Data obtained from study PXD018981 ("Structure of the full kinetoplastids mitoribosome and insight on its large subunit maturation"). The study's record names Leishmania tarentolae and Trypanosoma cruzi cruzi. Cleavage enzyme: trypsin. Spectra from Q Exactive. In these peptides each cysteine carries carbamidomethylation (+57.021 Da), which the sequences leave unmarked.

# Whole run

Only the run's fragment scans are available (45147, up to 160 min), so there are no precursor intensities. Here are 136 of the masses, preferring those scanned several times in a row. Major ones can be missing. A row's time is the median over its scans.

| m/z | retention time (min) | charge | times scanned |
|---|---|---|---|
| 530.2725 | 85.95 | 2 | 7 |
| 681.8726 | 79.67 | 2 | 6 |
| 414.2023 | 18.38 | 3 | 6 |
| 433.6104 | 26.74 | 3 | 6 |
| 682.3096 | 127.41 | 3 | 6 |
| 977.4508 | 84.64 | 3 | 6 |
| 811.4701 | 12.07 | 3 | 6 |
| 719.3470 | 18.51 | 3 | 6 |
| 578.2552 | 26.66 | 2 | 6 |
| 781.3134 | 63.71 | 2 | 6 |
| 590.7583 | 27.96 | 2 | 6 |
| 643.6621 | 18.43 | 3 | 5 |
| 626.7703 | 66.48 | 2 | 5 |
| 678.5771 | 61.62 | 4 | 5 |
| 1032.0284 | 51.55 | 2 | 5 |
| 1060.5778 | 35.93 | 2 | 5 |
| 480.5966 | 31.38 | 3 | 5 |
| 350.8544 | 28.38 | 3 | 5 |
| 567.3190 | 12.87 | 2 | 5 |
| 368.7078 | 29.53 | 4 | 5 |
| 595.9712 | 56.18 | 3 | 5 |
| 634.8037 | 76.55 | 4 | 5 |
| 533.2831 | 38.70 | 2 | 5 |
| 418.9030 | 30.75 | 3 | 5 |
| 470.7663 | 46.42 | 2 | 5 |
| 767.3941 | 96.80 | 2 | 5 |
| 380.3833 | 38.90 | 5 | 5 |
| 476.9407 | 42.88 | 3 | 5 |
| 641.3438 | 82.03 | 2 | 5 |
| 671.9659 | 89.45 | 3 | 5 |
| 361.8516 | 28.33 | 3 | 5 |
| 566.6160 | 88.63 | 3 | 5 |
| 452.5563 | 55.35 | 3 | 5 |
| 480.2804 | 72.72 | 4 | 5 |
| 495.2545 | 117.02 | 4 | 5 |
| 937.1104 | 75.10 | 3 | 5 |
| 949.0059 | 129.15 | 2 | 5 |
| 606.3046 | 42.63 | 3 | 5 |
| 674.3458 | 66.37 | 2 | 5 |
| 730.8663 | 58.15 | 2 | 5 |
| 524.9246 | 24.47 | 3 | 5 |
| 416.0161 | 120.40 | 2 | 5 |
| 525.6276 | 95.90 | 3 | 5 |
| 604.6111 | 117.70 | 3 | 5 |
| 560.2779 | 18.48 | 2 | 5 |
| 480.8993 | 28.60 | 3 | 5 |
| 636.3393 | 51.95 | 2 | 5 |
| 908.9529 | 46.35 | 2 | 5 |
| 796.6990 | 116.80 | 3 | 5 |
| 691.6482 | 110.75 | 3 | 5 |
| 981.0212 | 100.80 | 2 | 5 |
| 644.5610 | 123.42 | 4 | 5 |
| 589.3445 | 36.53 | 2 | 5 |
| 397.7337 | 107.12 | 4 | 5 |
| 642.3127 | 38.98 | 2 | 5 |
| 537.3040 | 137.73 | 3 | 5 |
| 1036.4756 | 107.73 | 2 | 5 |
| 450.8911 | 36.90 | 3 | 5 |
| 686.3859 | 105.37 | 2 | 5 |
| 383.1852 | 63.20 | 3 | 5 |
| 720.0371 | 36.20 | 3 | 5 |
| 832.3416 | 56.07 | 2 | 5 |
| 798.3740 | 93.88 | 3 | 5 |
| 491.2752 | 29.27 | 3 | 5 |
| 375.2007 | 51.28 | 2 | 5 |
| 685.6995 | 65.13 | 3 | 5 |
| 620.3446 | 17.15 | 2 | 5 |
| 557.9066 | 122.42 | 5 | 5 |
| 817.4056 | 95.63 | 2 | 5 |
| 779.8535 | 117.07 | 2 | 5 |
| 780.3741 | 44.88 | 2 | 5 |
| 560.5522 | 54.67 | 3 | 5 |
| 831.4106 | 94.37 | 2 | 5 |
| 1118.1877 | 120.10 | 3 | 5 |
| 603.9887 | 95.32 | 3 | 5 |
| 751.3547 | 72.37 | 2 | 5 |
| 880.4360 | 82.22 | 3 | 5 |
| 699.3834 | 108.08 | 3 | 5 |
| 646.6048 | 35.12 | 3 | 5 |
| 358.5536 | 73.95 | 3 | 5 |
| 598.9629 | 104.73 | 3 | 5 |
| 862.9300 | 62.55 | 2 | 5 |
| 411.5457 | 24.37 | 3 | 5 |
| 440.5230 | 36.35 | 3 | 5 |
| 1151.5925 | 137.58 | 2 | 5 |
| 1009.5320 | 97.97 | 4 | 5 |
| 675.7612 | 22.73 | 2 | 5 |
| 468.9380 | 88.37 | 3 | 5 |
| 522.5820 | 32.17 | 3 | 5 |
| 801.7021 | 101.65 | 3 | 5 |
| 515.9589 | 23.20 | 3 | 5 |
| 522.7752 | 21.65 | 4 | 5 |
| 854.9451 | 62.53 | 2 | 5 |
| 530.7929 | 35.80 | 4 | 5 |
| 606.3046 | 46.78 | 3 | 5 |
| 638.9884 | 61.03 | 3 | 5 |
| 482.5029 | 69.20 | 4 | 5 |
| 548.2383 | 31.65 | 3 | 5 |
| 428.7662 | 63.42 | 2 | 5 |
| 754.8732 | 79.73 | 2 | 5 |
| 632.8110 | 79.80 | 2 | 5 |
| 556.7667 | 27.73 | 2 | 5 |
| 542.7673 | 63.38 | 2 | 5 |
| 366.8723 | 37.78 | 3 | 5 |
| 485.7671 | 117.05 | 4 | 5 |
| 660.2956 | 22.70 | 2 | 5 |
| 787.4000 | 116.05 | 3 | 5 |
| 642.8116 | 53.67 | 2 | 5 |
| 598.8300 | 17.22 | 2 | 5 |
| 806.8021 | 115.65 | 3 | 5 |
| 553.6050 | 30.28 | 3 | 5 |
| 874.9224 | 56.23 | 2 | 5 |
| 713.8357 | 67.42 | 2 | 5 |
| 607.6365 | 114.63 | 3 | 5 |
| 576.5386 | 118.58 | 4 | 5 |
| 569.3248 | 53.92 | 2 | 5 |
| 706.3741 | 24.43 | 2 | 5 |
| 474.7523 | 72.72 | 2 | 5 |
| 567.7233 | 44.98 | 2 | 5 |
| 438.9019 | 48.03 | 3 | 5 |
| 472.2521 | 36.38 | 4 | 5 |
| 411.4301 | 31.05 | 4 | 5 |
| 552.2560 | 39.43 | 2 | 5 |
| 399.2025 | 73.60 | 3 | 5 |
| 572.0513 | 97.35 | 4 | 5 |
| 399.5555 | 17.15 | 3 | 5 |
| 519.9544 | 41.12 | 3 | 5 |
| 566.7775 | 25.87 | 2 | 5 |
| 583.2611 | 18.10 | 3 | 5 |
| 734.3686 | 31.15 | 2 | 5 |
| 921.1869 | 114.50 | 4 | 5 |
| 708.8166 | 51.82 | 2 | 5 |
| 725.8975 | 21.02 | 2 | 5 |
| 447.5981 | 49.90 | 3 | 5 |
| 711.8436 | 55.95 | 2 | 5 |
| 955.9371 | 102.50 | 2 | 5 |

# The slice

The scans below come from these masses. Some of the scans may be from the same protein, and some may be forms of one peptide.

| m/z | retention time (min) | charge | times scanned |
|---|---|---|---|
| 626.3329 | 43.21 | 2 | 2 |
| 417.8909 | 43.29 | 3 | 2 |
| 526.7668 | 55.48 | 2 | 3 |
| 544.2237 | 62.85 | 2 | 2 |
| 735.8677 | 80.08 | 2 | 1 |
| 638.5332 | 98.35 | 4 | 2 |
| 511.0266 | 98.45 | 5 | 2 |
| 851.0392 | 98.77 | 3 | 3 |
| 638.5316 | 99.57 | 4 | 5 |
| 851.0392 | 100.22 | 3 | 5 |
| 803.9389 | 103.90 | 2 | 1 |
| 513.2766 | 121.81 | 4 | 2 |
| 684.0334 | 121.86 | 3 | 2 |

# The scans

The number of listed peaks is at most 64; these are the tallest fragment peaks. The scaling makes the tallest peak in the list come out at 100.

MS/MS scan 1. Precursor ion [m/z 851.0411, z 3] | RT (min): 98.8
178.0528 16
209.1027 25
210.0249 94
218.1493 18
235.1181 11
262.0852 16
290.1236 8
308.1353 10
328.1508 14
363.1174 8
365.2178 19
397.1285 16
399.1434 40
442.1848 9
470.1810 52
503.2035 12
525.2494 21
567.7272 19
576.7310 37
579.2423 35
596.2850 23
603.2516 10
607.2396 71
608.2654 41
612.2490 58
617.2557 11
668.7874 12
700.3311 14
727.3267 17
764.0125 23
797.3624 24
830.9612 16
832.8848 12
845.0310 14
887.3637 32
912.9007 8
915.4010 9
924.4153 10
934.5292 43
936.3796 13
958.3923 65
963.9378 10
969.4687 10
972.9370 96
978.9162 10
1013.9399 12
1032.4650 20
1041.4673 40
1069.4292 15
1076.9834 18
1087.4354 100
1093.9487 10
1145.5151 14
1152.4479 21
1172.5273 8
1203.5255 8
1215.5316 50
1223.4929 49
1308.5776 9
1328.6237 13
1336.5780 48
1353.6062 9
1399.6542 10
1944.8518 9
Identified fragments:
- 218.1493: y2
- 365.2178: y3
- 525.2494: y4
- 596.2850: y5
- 727.3267: y6
- 887.3637: y7
- 958.3923: y8
- 1087.4354: y9
- 1215.5316: y10
- 608.2654: y10 2+
- 1328.6237: y11
- 1399.6542: y12
- 700.3311: y12 2+
- 924.4153: y16 2+
- 1944.8518: y17
- 972.9370: y17 2+
- 1041.4673: y18 2+
- 1076.9834: y19 2+
- 1145.5151: y20 2+
- 764.0125: y20 3+
- 262.0852: b2
- 399.1434: b3
- 470.1810: b4
- 607.2396: b5
- 936.3796: b8
- 1152.4479: b10
- 576.7310: b10 2+
- 1223.4929: b11
- 612.2490: b11 2+
- 1336.5780: b12
- 668.7874: b12 2+
- 797.3624: b14 2+
- 832.8848: b15 2+
- 912.9007: b16 2+
- 1013.9399: b18 2+
- 1093.9487: b19 2+
- 1069.4292: y9-H2O
- 915.4010: y16-H2O 2+
- 963.9378: y17-H2O 2+
- 1032.4650: y18-H2O 2+
- 503.2035: b9-H2O 2+
- 567.7272: b10-H2O 2+
- 442.1848: a4
- 579.2423: a5
- 1308.5776: a12
- 845.0310: prec-H2O 3+
- 209.1027: int HA
- 235.1181: int HP
- 363.1174: int ACM
- 617.2557: int PTMSEA
Candidates: {"TCHAHPTMSEALKEACMACFAK": 0.99}
From: Dihydrolipoyl dehydrogenase (ECC02_003979, A0A7J6Y8L3, Trypanosoma cruzi)

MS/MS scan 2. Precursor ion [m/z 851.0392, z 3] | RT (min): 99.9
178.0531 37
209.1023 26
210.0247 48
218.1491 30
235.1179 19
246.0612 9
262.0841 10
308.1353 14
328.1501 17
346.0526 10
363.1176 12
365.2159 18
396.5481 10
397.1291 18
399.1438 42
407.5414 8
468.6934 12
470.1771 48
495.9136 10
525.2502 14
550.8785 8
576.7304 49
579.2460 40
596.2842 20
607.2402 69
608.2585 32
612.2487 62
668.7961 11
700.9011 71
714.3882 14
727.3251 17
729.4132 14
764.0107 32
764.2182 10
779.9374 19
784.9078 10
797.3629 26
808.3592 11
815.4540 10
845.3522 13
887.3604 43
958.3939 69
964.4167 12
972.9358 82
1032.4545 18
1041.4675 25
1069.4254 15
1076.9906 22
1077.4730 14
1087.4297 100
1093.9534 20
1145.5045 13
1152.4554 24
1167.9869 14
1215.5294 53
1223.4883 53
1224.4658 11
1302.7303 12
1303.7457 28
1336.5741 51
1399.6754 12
Same precursor as scan 1. Recurring here: scan 1's y8, y9, y10, y17 2+, y18 2+, y19 2+, y20 2+ and y20 3+.
Identified fragments:
- 218.1491: y2
- 365.2159: y3
- 525.2502: y4
- 596.2842: y5
- 727.3251: y6
- 887.3604: y7
- 958.3939: y8
- 1087.4297: y9
- 1215.5294: y10
- 808.3592: y14 2+
- 972.9358: y17 2+
- 1041.4675: y18 2+
- 1076.9906: y19 2+
- 1145.5045: y20 2+
- 764.0107: y20 3+
- 262.0841: b2
- 399.1438: b3
- 470.1771: b4
- 607.2402: b5
- 468.6934: b8 2+
- 1152.4554: b10
- 576.7304: b10 2+
- 1223.4883: b11
- 612.2487: b11 2+
- 1336.5741: b12
- 668.7961: b12 2+
- 797.3629: b14 2+
- 1093.9534: b19 2+
- 1069.4254: y9-H2O
- 964.4167: y17-NH3 2+
- 1032.4545: y18-H2O 2+
- 579.2460: a5
- 845.3522: prec-NH3 3+
- 209.1023: int HA
- 235.1179: int HP
- 363.1176: int ACM
Candidates: {"TCHAHPTMSEALKEACMACFAK": 0.99}
From: Dihydrolipoyl dehydrogenase (ECC02_003979, A0A7J6Y8L3, Trypanosoma cruzi)

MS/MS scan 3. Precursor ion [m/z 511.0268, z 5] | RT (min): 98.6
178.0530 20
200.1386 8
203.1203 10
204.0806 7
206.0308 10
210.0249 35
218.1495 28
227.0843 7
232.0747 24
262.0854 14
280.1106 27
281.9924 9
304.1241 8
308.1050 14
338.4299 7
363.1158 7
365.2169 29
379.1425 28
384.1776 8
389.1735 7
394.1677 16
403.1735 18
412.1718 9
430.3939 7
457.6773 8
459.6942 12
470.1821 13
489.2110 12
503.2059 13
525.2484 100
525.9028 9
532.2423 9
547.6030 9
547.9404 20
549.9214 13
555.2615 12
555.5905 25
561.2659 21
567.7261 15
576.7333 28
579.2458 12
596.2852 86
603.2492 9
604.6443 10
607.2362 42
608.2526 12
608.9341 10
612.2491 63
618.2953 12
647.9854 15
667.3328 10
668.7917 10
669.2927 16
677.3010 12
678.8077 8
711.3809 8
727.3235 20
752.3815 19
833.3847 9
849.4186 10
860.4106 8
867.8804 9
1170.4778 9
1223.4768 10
Same neutral mass as scan 2, at another charge. Recurring here: scan 2's b11, b11 2+, b12 2+, y2, y3, y4, y5 and y6.
Identified fragments:
- 218.1495: y2
- 365.2169: y3
- 525.2484: y4
- 596.2852: y5
- 727.3235: y6
- 262.0854: b2
- 470.1821: b4
- 607.2362: b5
- 304.1241: b5 2+
- 403.1735: b7 2+
- 576.7333: b10 2+
- 1223.4768: b11
- 612.2491: b11 2+
- 668.7917: b12 2+
- 555.5905: b15 3+
- 608.9341: b16 3+
- 200.1386: y2-H2O
- 394.1677: b7-H2O 2+
- 459.6942: b8-H2O 2+
- 503.2059: b9-H2O 2+
- 567.7261: b10-H2O 2+
- 603.2492: b11-H2O 2+
- 579.2458: a5
- 204.0806: int AC-CO
- 232.0747: int AC
- 280.1106: int CF-CO
- 308.1050: int CF
- 363.1158: int ACM
- 379.1425: int ACF
- 489.2110: int KEAC
- 669.2927: b12 2+ 13C
Candidates: {"TCHAHPTMSEALKEACMACFAK": 0.99}
From: Dihydrolipoyl dehydrogenase (ECC02_003979, A0A7J6Y8L3, Trypanosoma cruzi)

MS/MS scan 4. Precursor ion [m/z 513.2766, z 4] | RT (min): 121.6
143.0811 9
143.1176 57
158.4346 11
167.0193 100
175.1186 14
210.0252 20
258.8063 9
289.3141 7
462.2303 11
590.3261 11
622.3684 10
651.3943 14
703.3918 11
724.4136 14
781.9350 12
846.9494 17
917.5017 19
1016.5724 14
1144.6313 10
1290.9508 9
Identified fragments:
- 175.1186: y1
- 462.2303: y4
- 590.3261: y5
- 917.5017: y8
- 1016.5724: y9
- 622.3684: y11 2+
- 724.4136: y13 2+
- 781.9350: y14 2+
- 143.1176: a2
Candidates: {"AVSTEDGFVKVLVDKATDR": 0.90}
From: Dihydrolipoyl dehydrogenase (ECC02_003979, A0A7J6Y8L3, Trypanosoma cruzi)

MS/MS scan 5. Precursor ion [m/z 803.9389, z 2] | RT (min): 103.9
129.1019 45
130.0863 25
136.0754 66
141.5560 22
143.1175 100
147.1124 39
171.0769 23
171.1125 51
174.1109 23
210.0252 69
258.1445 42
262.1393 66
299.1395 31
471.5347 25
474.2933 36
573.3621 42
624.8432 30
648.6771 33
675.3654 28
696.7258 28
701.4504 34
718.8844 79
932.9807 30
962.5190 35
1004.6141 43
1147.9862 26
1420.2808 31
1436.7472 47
Relative to scan 4, the neutral mass is about 443.21 Da lighter. Shifted by that mass: scan 4's y5 to 147.1124 (y1 here), y8 to 474.2933 (y4 here), y9 to 573.3621 (y5 here).
Identified fragments:
- 147.1124: y1
- 262.1393: y2
- 474.2933: y4
- 573.3621: y5
- 701.4504: y6
- 1004.6141: y9
- 624.8432: y11 2+
- 675.3654: y12 2+
- 1436.7472: y13
- 718.8844: y13 2+
- 171.1125: b2
- 258.1445: b3
- 129.1019: y1-H2O
- 130.0863: y1-NH3
- 143.1175: a2
Candidates: {"AVSTEDGFVKVLVDK": 0.99}
From: Dihydrolipoyl dehydrogenase (ECC02_003979, A0A7J6Y8L3, Trypanosoma cruzi)

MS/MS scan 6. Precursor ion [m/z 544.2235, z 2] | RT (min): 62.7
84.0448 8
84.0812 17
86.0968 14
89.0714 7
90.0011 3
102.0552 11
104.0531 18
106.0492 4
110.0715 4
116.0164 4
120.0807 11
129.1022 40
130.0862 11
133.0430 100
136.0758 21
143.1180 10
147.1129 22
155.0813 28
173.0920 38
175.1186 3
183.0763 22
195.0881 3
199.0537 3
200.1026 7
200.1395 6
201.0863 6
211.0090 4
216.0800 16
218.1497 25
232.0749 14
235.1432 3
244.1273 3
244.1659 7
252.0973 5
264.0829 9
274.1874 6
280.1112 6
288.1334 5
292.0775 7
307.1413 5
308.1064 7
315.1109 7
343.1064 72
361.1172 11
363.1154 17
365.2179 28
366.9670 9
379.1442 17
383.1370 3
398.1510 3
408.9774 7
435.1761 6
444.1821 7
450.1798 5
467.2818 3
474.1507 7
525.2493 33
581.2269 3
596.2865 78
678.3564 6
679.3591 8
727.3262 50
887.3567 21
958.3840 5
Relative to scan 2, this peptide measures about 1463.66 Da lighter. Recurring here: that scan's y2, y3, y4, y5, y6 and y7.
Identified fragments:
- 147.1129: y1
- 218.1497: y2
- 365.2179: y3
- 525.2493: y4
- 596.2865: y5
- 727.3262: y6
- 887.3567: y7
- 444.1821: y7 2+
- 201.0863: b2
- 361.1172: b3
- 129.1022: y1-H2O
- 130.0862: y1-NH3
- 200.1395: y2-H2O
- 183.0763: b2-H2O
- 343.1064: b3-H2O
- 474.1507: b4-H2O
- 102.0552: a1
- 173.0920: a2
- 232.0749: int AC
- 264.0829: int CM-CO
- 280.1112: int CF-CO
- 292.0775: int CM
- 308.1064: int CF
- 363.1154: int ACM
- 379.1442: int ACF
- 450.1798: int ACFA
- 84.0448: E-H2O immonium
- 84.0812: K-NH3 immonium
- 104.0531: M immonium
- 120.0807: F immonium
- 133.0430: C(cam) immonium
Candidates: {"EACMACFAK": 0.99}
From: Dihydrolipoyl dehydrogenase (ECC02_003979, A0A7J6Y8L3, Trypanosoma cruzi)

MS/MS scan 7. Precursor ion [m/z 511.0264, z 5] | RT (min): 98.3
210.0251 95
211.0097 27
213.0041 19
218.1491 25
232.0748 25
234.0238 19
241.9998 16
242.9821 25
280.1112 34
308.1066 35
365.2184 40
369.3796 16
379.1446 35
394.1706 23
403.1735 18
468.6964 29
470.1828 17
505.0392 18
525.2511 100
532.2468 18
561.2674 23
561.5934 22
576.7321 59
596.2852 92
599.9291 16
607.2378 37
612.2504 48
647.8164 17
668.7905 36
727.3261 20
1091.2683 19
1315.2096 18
Same neutral mass as scan 2, at another charge, but 2 min earlier. The peaks in common include that scan's b10 2+, b11 2+, b12 2+, y2, y3, y4, y5 and y6.
Identified fragments:
- 218.1491: y2
- 365.2184: y3
- 525.2511: y4
- 596.2852: y5
- 727.3261: y6
- 470.1828: b4
- 607.2378: b5
- 403.1735: b7 2+
- 468.6964: b8 2+
- 576.7321: b10 2+
- 612.2504: b11 2+
- 668.7905: b12 2+
- 394.1706: b7-H2O 2+
- 232.0748: int AC
- 280.1112: int CF-CO
- 308.1066: int CF
- 379.1446: int ACF
Candidates: {"TCHAHPTMSEALKEACMACFAK": 0.99}
From: Dihydrolipoyl dehydrogenase (ECC02_003979, A0A7J6Y8L3, Trypanosoma cruzi)

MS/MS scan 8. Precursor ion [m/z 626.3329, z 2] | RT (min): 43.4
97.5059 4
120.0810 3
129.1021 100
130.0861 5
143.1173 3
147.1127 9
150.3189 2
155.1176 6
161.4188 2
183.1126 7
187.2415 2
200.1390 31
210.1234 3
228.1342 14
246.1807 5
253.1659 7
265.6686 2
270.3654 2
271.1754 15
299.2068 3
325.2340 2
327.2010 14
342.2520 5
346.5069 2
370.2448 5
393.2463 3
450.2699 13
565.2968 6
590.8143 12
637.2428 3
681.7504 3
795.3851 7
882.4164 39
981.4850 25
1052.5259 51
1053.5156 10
Identified fragments:
- 147.1127: y1
- 246.1807: y2
- 393.2463: y3
- 450.2699: y4
- 565.2968: y5
- 795.3851: y7
- 882.4164: y8
- 981.4850: y9
- 1052.5259: y10
- 590.8143: y11 2+
- 200.1390: b2
- 271.1754: b3
- 370.2448: b4
- 129.1021: y1-H2O
- 130.0861: y1-NH3
- 183.1126: b2-NH3
- 253.1659: b3-H2O
- 342.2520: a4
- 299.2068: int KAV
- 120.0810: F immonium
Candidates: {"AKAVSTEDGFVK": 0.99}
From: Dihydrolipoyl dehydrogenase (ECC02_003979, A0A7J6Y8L3, Trypanosoma cruzi)

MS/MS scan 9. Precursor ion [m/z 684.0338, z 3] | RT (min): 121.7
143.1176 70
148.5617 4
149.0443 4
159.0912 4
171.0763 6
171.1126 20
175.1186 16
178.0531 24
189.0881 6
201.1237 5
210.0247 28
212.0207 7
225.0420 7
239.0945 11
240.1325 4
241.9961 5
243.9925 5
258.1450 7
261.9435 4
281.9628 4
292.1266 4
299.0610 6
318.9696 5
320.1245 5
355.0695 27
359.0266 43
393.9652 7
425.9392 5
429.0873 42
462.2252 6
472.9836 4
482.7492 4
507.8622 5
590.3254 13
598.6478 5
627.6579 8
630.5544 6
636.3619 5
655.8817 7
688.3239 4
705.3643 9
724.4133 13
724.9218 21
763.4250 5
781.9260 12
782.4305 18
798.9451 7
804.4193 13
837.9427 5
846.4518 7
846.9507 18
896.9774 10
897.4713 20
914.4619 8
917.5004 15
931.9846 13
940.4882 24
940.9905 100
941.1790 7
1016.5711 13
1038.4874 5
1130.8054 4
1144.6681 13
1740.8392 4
Same neutral mass as scan 4, at another charge and at about the same time. Shared peaks include scan 4's y1, y4, y5, y8, y9, y13 2+ and y14 2+.
Identified fragments:
- 175.1186: y1
- 462.2252: y4
- 590.3254: y5
- 804.4193: y7
- 917.5004: y8
- 1016.5711: y9
- 1144.6681: y10
- 724.4133: y13 2+
- 781.9260: y14 2+
- 846.4518: y15 2+
- 896.9774: y16 2+
- 940.4882: y17 2+
- 171.1126: b2
- 258.1450: b3
- 688.3239: y6-NH3
- 837.9427: y15-NH3 2+
- 931.9846: y17-NH3 2+
- 240.1325: b3-H2O
- 143.1176: a2
- 320.1245: int DGF
- 724.9218: y13 2+ 13C
- 782.4305: y14 2+ 13C
- 897.4713: y16 2+ 13C
Candidates: {"AVSTEDGFVKVLVDKATDR": 0.99}
From: Dihydrolipoyl dehydrogenase (ECC02_003979, A0A7J6Y8L3, Trypanosoma cruzi)

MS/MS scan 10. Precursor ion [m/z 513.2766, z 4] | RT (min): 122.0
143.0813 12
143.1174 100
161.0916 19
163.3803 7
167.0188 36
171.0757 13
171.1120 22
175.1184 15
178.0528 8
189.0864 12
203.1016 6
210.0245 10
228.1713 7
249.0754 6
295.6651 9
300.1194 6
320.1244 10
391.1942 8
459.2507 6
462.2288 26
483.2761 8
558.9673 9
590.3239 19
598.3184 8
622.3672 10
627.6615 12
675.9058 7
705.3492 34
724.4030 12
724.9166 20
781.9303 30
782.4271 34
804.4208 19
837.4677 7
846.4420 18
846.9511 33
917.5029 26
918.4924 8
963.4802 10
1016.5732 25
The same precursor as scan 4 and at about the same time. Recurring here: scan 4's y1, y4, y5, y8, y9, y11 2+, y13 2+ and y14 2+.
Identified fragments:
- 175.1184: y1
- 391.1942: y3
- 462.2288: y4
- 590.3239: y5
- 295.6651: y5 2+
- 705.3492: y6
- 804.4208: y7
- 917.5029: y8
- 459.2507: y8 2+
- 1016.5732: y9
- 622.3672: y11 2+
- 724.4030: y13 2+
- 483.2761: y13 3+
- 781.9303: y14 2+
- 846.4420: y15 2+
- 598.3184: y16 3+
- 171.1120: b2
- 143.1174: a2
- 161.0916: int ST-CO
- 171.0757: int ST-H2O
- 189.0864: int ST
- 228.1713: int VK
- 320.1244: int DGF
- 782.4271: y14 2+ 13C
- 846.9511: y15 2+ 13C
Candidates: {"AVSTEDGFVKVLVDKATDR": 0.99}
From: Dihydrolipoyl dehydrogenase (ECC02_003979, A0A7J6Y8L3, Trypanosoma cruzi)

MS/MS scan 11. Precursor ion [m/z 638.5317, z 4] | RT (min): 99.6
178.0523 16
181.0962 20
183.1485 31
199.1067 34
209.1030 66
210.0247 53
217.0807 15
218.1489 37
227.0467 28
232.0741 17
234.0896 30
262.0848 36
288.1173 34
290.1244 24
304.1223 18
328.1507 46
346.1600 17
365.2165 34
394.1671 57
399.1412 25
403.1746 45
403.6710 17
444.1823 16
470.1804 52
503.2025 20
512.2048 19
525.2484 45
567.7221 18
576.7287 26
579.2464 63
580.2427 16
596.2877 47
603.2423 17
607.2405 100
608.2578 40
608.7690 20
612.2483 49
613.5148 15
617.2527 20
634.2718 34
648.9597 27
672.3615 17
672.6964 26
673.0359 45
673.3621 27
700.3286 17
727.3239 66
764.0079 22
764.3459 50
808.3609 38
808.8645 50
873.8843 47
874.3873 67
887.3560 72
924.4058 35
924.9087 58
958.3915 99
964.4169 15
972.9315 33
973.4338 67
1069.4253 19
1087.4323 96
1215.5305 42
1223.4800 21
Same neutral mass as scan 3, at another charge. Shared peaks include that scan's b10 2+, b11, b11 2+, y2, y3, y4, y5 and y6.
Identified fragments:
- 218.1489: y2
- 365.2165: y3
- 525.2484: y4
- 596.2877: y5
- 727.3239: y6
- 887.3560: y7
- 444.1823: y7 2+
- 958.3915: y8
- 1087.4323: y9
- 1215.5305: y10
- 608.2578: y10 2+
- 700.3286: y12 2+
- 808.3609: y14 2+
- 873.8843: y15 2+
- 924.4058: y16 2+
- 972.9315: y17 2+
- 648.9597: y17 3+
- 764.0079: y20 3+
- 262.0848: b2
- 399.1412: b3
- 470.1804: b4
- 607.2405: b5
- 304.1223: b5 2+
- 403.1746: b7 2+
- 512.2048: b9 2+
- 576.7287: b10 2+
- 1223.4800: b11
- 612.2483: b11 2+
- 1069.4253: y9-H2O
- 964.4169: y17-NH3 2+
- 394.1671: b7-H2O 2+
- 503.2025: b9-H2O 2+
- 567.7221: b10-H2O 2+
- 603.2423: b11-H2O 2+
- 234.0896: a2
- 579.2464: a5
- 634.2718: prec-NH3 4+
- 181.0962: int PT-H2O
- 199.1067: int PT
- 209.1030: int HA
- 217.0807: int SE
- 232.0741: int AC
- 288.1173: int SEA
- 346.1600: int HAH
- 764.3459: y20 3+ 13C
- 808.8645: y14 2+ 13C
- 874.3873: y15 2+ 13C
- 924.9087: y16 2+ 13C
- 973.4338: y17 2+ 13C
Candidates: {"TCHAHPTMSEALKEACMACFAK": 0.99}
From: Dihydrolipoyl dehydrogenase (ECC02_003979, A0A7J6Y8L3, Trypanosoma cruzi)

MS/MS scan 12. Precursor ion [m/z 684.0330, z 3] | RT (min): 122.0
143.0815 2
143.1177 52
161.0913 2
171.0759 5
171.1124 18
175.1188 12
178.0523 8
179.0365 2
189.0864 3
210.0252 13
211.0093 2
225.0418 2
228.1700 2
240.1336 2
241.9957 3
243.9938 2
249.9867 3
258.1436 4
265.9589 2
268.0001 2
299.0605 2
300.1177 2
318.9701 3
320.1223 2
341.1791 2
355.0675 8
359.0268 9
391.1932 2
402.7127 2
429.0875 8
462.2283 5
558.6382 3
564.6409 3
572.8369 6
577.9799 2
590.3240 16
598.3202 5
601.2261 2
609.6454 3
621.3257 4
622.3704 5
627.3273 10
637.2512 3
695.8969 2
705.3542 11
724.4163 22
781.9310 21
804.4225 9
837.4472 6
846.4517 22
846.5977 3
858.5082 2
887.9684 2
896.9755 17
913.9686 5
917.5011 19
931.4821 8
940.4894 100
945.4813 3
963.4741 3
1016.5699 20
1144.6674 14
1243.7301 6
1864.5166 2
Same neutral mass as scan 4, in a different charge state and at about the same time. The peaks in common include scan 4's y1, y4, y5, y8, y9, y11 2+, y13 2+ and y14 2+.
Identified fragments:
- 175.1188: y1
- 391.1932: y3
- 462.2283: y4
- 590.3240: y5
- 705.3542: y6
- 804.4225: y7
- 402.7127: y7 2+
- 917.5011: y8
- 1016.5699: y9
- 1144.6674: y10
- 572.8369: y10 2+
- 1243.7301: y11
- 622.3704: y11 2+
- 724.4163: y13 2+
- 781.9310: y14 2+
- 846.4517: y15 2+
- 896.9755: y16 2+
- 598.3202: y16 3+
- 940.4894: y17 2+
- 627.3273: y17 3+
- 171.1124: b2
- 258.1436: b3
- 837.4472: y15-H2O 2+
- 887.9684: y16-H2O 2+
- 931.4821: y17-H2O 2+
- 240.1336: b3-H2O
- 341.1791: b4-H2O
- 143.1177: a2
- 161.0913: int ST-CO
- 171.0759: int ST-H2O
- 189.0864: int ST
- 228.1700: int VK
- 320.1223: int DGF
Candidates: {"AVSTEDGFVKVLVDKATDR": 0.99}
From: Dihydrolipoyl dehydrogenase (ECC02_003979, A0A7J6Y8L3, Trypanosoma cruzi)

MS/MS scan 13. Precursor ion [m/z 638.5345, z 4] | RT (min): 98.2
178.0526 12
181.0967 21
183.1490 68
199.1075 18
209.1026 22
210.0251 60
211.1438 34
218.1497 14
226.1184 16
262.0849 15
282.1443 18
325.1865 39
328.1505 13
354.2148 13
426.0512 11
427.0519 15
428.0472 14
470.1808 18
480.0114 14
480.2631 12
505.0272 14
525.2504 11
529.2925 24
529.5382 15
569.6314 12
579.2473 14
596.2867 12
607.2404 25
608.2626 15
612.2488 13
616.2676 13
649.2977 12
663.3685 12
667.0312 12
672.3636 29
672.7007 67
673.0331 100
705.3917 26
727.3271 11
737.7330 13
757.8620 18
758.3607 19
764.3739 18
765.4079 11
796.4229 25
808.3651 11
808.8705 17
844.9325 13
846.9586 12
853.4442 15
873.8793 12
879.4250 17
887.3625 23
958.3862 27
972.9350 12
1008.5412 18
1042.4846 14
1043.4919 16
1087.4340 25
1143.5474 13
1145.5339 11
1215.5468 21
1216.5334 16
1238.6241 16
Same neutral mass as scan 1, in a different charge state. The peaks in common include scan 1's y5, y6, y7, y8, y9, y10, y10 2+ and y17 2+.
Identified fragments:
- 218.1497: y2
- 525.2504: y4
- 596.2867: y5
- 727.3271: y6
- 887.3625: y7
- 958.3862: y8
- 1087.4340: y9
- 1215.5468: y10
- 608.2626: y10 2+
- 808.3651: y14 2+
- 873.8793: y15 2+
- 972.9350: y17 2+
- 262.0849: b2
- 470.1808: b4
- 607.2404: b5
- 612.2488: b11 2+
- 1216.5334: y21-H2O 2+
- 579.2473: a5
- 808.8705: y14 2+ 13C
Candidates: {"TCHAHPTMSEALKEACMACFAK": 0.99}
From: Dihydrolipoyl dehydrogenase (ECC02_003979, A0A7J6Y8L3, Trypanosoma cruzi)

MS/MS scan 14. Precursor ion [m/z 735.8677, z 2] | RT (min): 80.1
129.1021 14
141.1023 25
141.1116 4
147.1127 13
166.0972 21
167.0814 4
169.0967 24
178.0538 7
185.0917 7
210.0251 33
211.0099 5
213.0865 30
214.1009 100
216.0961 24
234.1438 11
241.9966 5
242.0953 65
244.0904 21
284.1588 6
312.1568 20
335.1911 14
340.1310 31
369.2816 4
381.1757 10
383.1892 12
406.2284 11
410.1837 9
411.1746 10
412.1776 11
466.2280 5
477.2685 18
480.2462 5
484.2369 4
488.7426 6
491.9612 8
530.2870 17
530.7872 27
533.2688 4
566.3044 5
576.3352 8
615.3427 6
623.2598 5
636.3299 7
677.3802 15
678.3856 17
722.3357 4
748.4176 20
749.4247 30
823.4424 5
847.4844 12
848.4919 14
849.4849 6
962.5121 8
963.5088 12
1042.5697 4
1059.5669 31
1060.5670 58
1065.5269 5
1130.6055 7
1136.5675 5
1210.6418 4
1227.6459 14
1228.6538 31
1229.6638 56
Identified fragments:
- 147.1127: y1
- 234.1438: y2
- 335.1911: y3
- 406.2284: y4
- 169.0967: b2
- 678.3856: b7
- 1065.5269: b10
- 129.1021: y1-H2O
- 141.1023: a2
Candidates: {"APPVVDVEEEATSK": 0.70}
From: Uncharacterized protein (C3747_108g88, A0A2V2WF41, Trypanosoma cruzi), if the peptide is right

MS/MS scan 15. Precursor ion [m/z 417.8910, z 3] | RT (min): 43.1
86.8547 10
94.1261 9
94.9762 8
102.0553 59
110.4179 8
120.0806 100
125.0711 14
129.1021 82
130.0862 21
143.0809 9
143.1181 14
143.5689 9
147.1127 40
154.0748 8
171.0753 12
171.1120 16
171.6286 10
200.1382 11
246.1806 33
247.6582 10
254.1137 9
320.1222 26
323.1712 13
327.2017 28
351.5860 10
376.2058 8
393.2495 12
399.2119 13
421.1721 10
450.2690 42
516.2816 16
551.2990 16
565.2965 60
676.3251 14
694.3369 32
The same neutral mass as scan 8, in a different charge state and at about the same time. Recurring here: scan 8's b2, y1, y2, y3, y4 and y5.
Identified fragments:
- 147.1127: y1
- 246.1806: y2
- 393.2495: y3
- 450.2690: y4
- 565.2965: y5
- 694.3369: y6
- 200.1382: b2
- 129.1021: y1-H2O
- 130.0862: y1-NH3
- 676.3251: y6-H2O
- 143.1181: int AV-CO
- 171.1120: int AV
- 320.1222: int DGF
- 102.0553: E immonium
- 120.0806: F immonium
Candidates: {"AKAVSTEDGFVK": 0.99}
From: Dihydrolipoyl dehydrogenase (ECC02_003979, A0A7J6Y8L3, Trypanosoma cruzi)

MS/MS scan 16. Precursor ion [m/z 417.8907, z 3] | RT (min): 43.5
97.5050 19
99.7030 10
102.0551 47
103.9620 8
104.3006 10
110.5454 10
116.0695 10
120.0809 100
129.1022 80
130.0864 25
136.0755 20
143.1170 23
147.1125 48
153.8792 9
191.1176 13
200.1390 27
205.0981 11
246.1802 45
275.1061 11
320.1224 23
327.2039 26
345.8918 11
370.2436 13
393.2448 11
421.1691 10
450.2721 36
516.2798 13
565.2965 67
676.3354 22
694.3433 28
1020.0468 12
The same precursor as scan 15 and at about the same time. The peaks in common include that scan's b2, y1, y2, y3, y4, y5 and y6.
Identified fragments:
- 147.1125: y1
- 246.1802: y2
- 393.2448: y3
- 450.2721: y4
- 565.2965: y5
- 694.3433: y6
- 200.1390: b2
- 370.2436: b4
- 129.1022: y1-H2O
- 130.0864: y1-NH3
- 676.3354: y6-H2O
- 205.0981: int GF
- 320.1224: int DGF
- 102.0551: E immonium
- 120.0809: F immonium
Candidates: {"AKAVSTEDGFVK": 0.99}
From: Dihydrolipoyl dehydrogenase (ECC02_003979, A0A7J6Y8L3, Trypanosoma cruzi)

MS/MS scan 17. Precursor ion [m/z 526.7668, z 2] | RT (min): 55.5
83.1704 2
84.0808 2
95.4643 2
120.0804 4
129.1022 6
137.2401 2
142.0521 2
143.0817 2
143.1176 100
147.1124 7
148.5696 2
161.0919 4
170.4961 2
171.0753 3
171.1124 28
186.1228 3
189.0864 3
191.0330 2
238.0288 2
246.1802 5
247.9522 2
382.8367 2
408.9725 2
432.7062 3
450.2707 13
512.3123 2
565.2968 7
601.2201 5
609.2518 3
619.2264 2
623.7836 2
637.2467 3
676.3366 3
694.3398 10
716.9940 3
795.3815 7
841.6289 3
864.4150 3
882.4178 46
Relative to scan 16, this peptide measures about 199.13 Da lighter. The peaks in common include that scan's y1, y2, y4, y5 and y6. Moved by the same mass: that scan's b4 to 171.1124 (b2 here).
Identified fragments:
- 147.1124: y1
- 246.1802: y2
- 450.2707: y4
- 565.2968: y5
- 694.3398: y6
- 795.3815: y7
- 882.4178: y8
- 171.1124: b2
- 129.1022: y1-H2O
- 864.4150: y8-H2O
- 432.7062: y8-H2O 2+
- 143.1176: a2
- 161.0919: int ST-CO
- 171.0753: int ST-H2O
- 189.0864: int ST
- 84.0808: K-NH3 immonium
- 120.0804: F immonium
Candidates: {"AVSTEDGFVK": 0.99}
From: Dihydrolipoyl dehydrogenase (ECC02_003979, A0A7J6Y8L3, Trypanosoma cruzi)

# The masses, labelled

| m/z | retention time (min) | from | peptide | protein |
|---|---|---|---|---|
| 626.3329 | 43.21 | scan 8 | AKAVSTEDGFVK | Dihydrolipoyl dehydrogenase (A0A7J6Y8L3) |
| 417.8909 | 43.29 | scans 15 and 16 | AKAVSTEDGFVK | Dihydrolipoyl dehydrogenase (A0A7J6Y8L3) |
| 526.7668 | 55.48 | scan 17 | AVSTEDGFVK | Dihydrolipoyl dehydrogenase (A0A7J6Y8L3) |
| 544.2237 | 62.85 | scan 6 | EACMACFAK | Dihydrolipoyl dehydrogenase (A0A7J6Y8L3) |
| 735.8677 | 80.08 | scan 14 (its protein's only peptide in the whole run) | APPVVDVEEEATSK (uncertain) | Uncharacterized protein (A0A2V2WF41), if the peptide is right (rests on one peptide) |
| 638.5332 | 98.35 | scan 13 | TCHAHPTMSEALKEACMACFAK | Dihydrolipoyl dehydrogenase (A0A7J6Y8L3) |
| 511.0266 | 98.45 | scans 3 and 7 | TCHAHPTMSEALKEACMACFAK | Dihydrolipoyl dehydrogenase (A0A7J6Y8L3) |
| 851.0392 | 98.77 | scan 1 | TCHAHPTMSEALKEACMACFAK | Dihydrolipoyl dehydrogenase (A0A7J6Y8L3) |
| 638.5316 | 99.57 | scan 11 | TCHAHPTMSEALKEACMACFAK | Dihydrolipoyl dehydrogenase (A0A7J6Y8L3) |
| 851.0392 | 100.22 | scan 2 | TCHAHPTMSEALKEACMACFAK | Dihydrolipoyl dehydrogenase (A0A7J6Y8L3) |
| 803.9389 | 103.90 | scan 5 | AVSTEDGFVKVLVDK | Dihydrolipoyl dehydrogenase (A0A7J6Y8L3) |
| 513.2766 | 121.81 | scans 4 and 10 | AVSTEDGFVKVLVDKATDR | Dihydrolipoyl dehydrogenase (A0A7J6Y8L3) |
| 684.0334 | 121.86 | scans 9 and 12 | AVSTEDGFVKVLVDKATDR | Dihydrolipoyl dehydrogenase (A0A7J6Y8L3) |

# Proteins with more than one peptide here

- Scans 1, 2, 3, 4, 5, 6, 7, 8, 9, 10, 11, 12, 13, 15, 16 and 17: 6 peptides of Dihydrolipoyl dehydrogenase (ECC02_003979, A0A7J6Y8L3, Trypanosoma cruzi). These scans cover residues 502-522 and 556-577 of its 581 residues.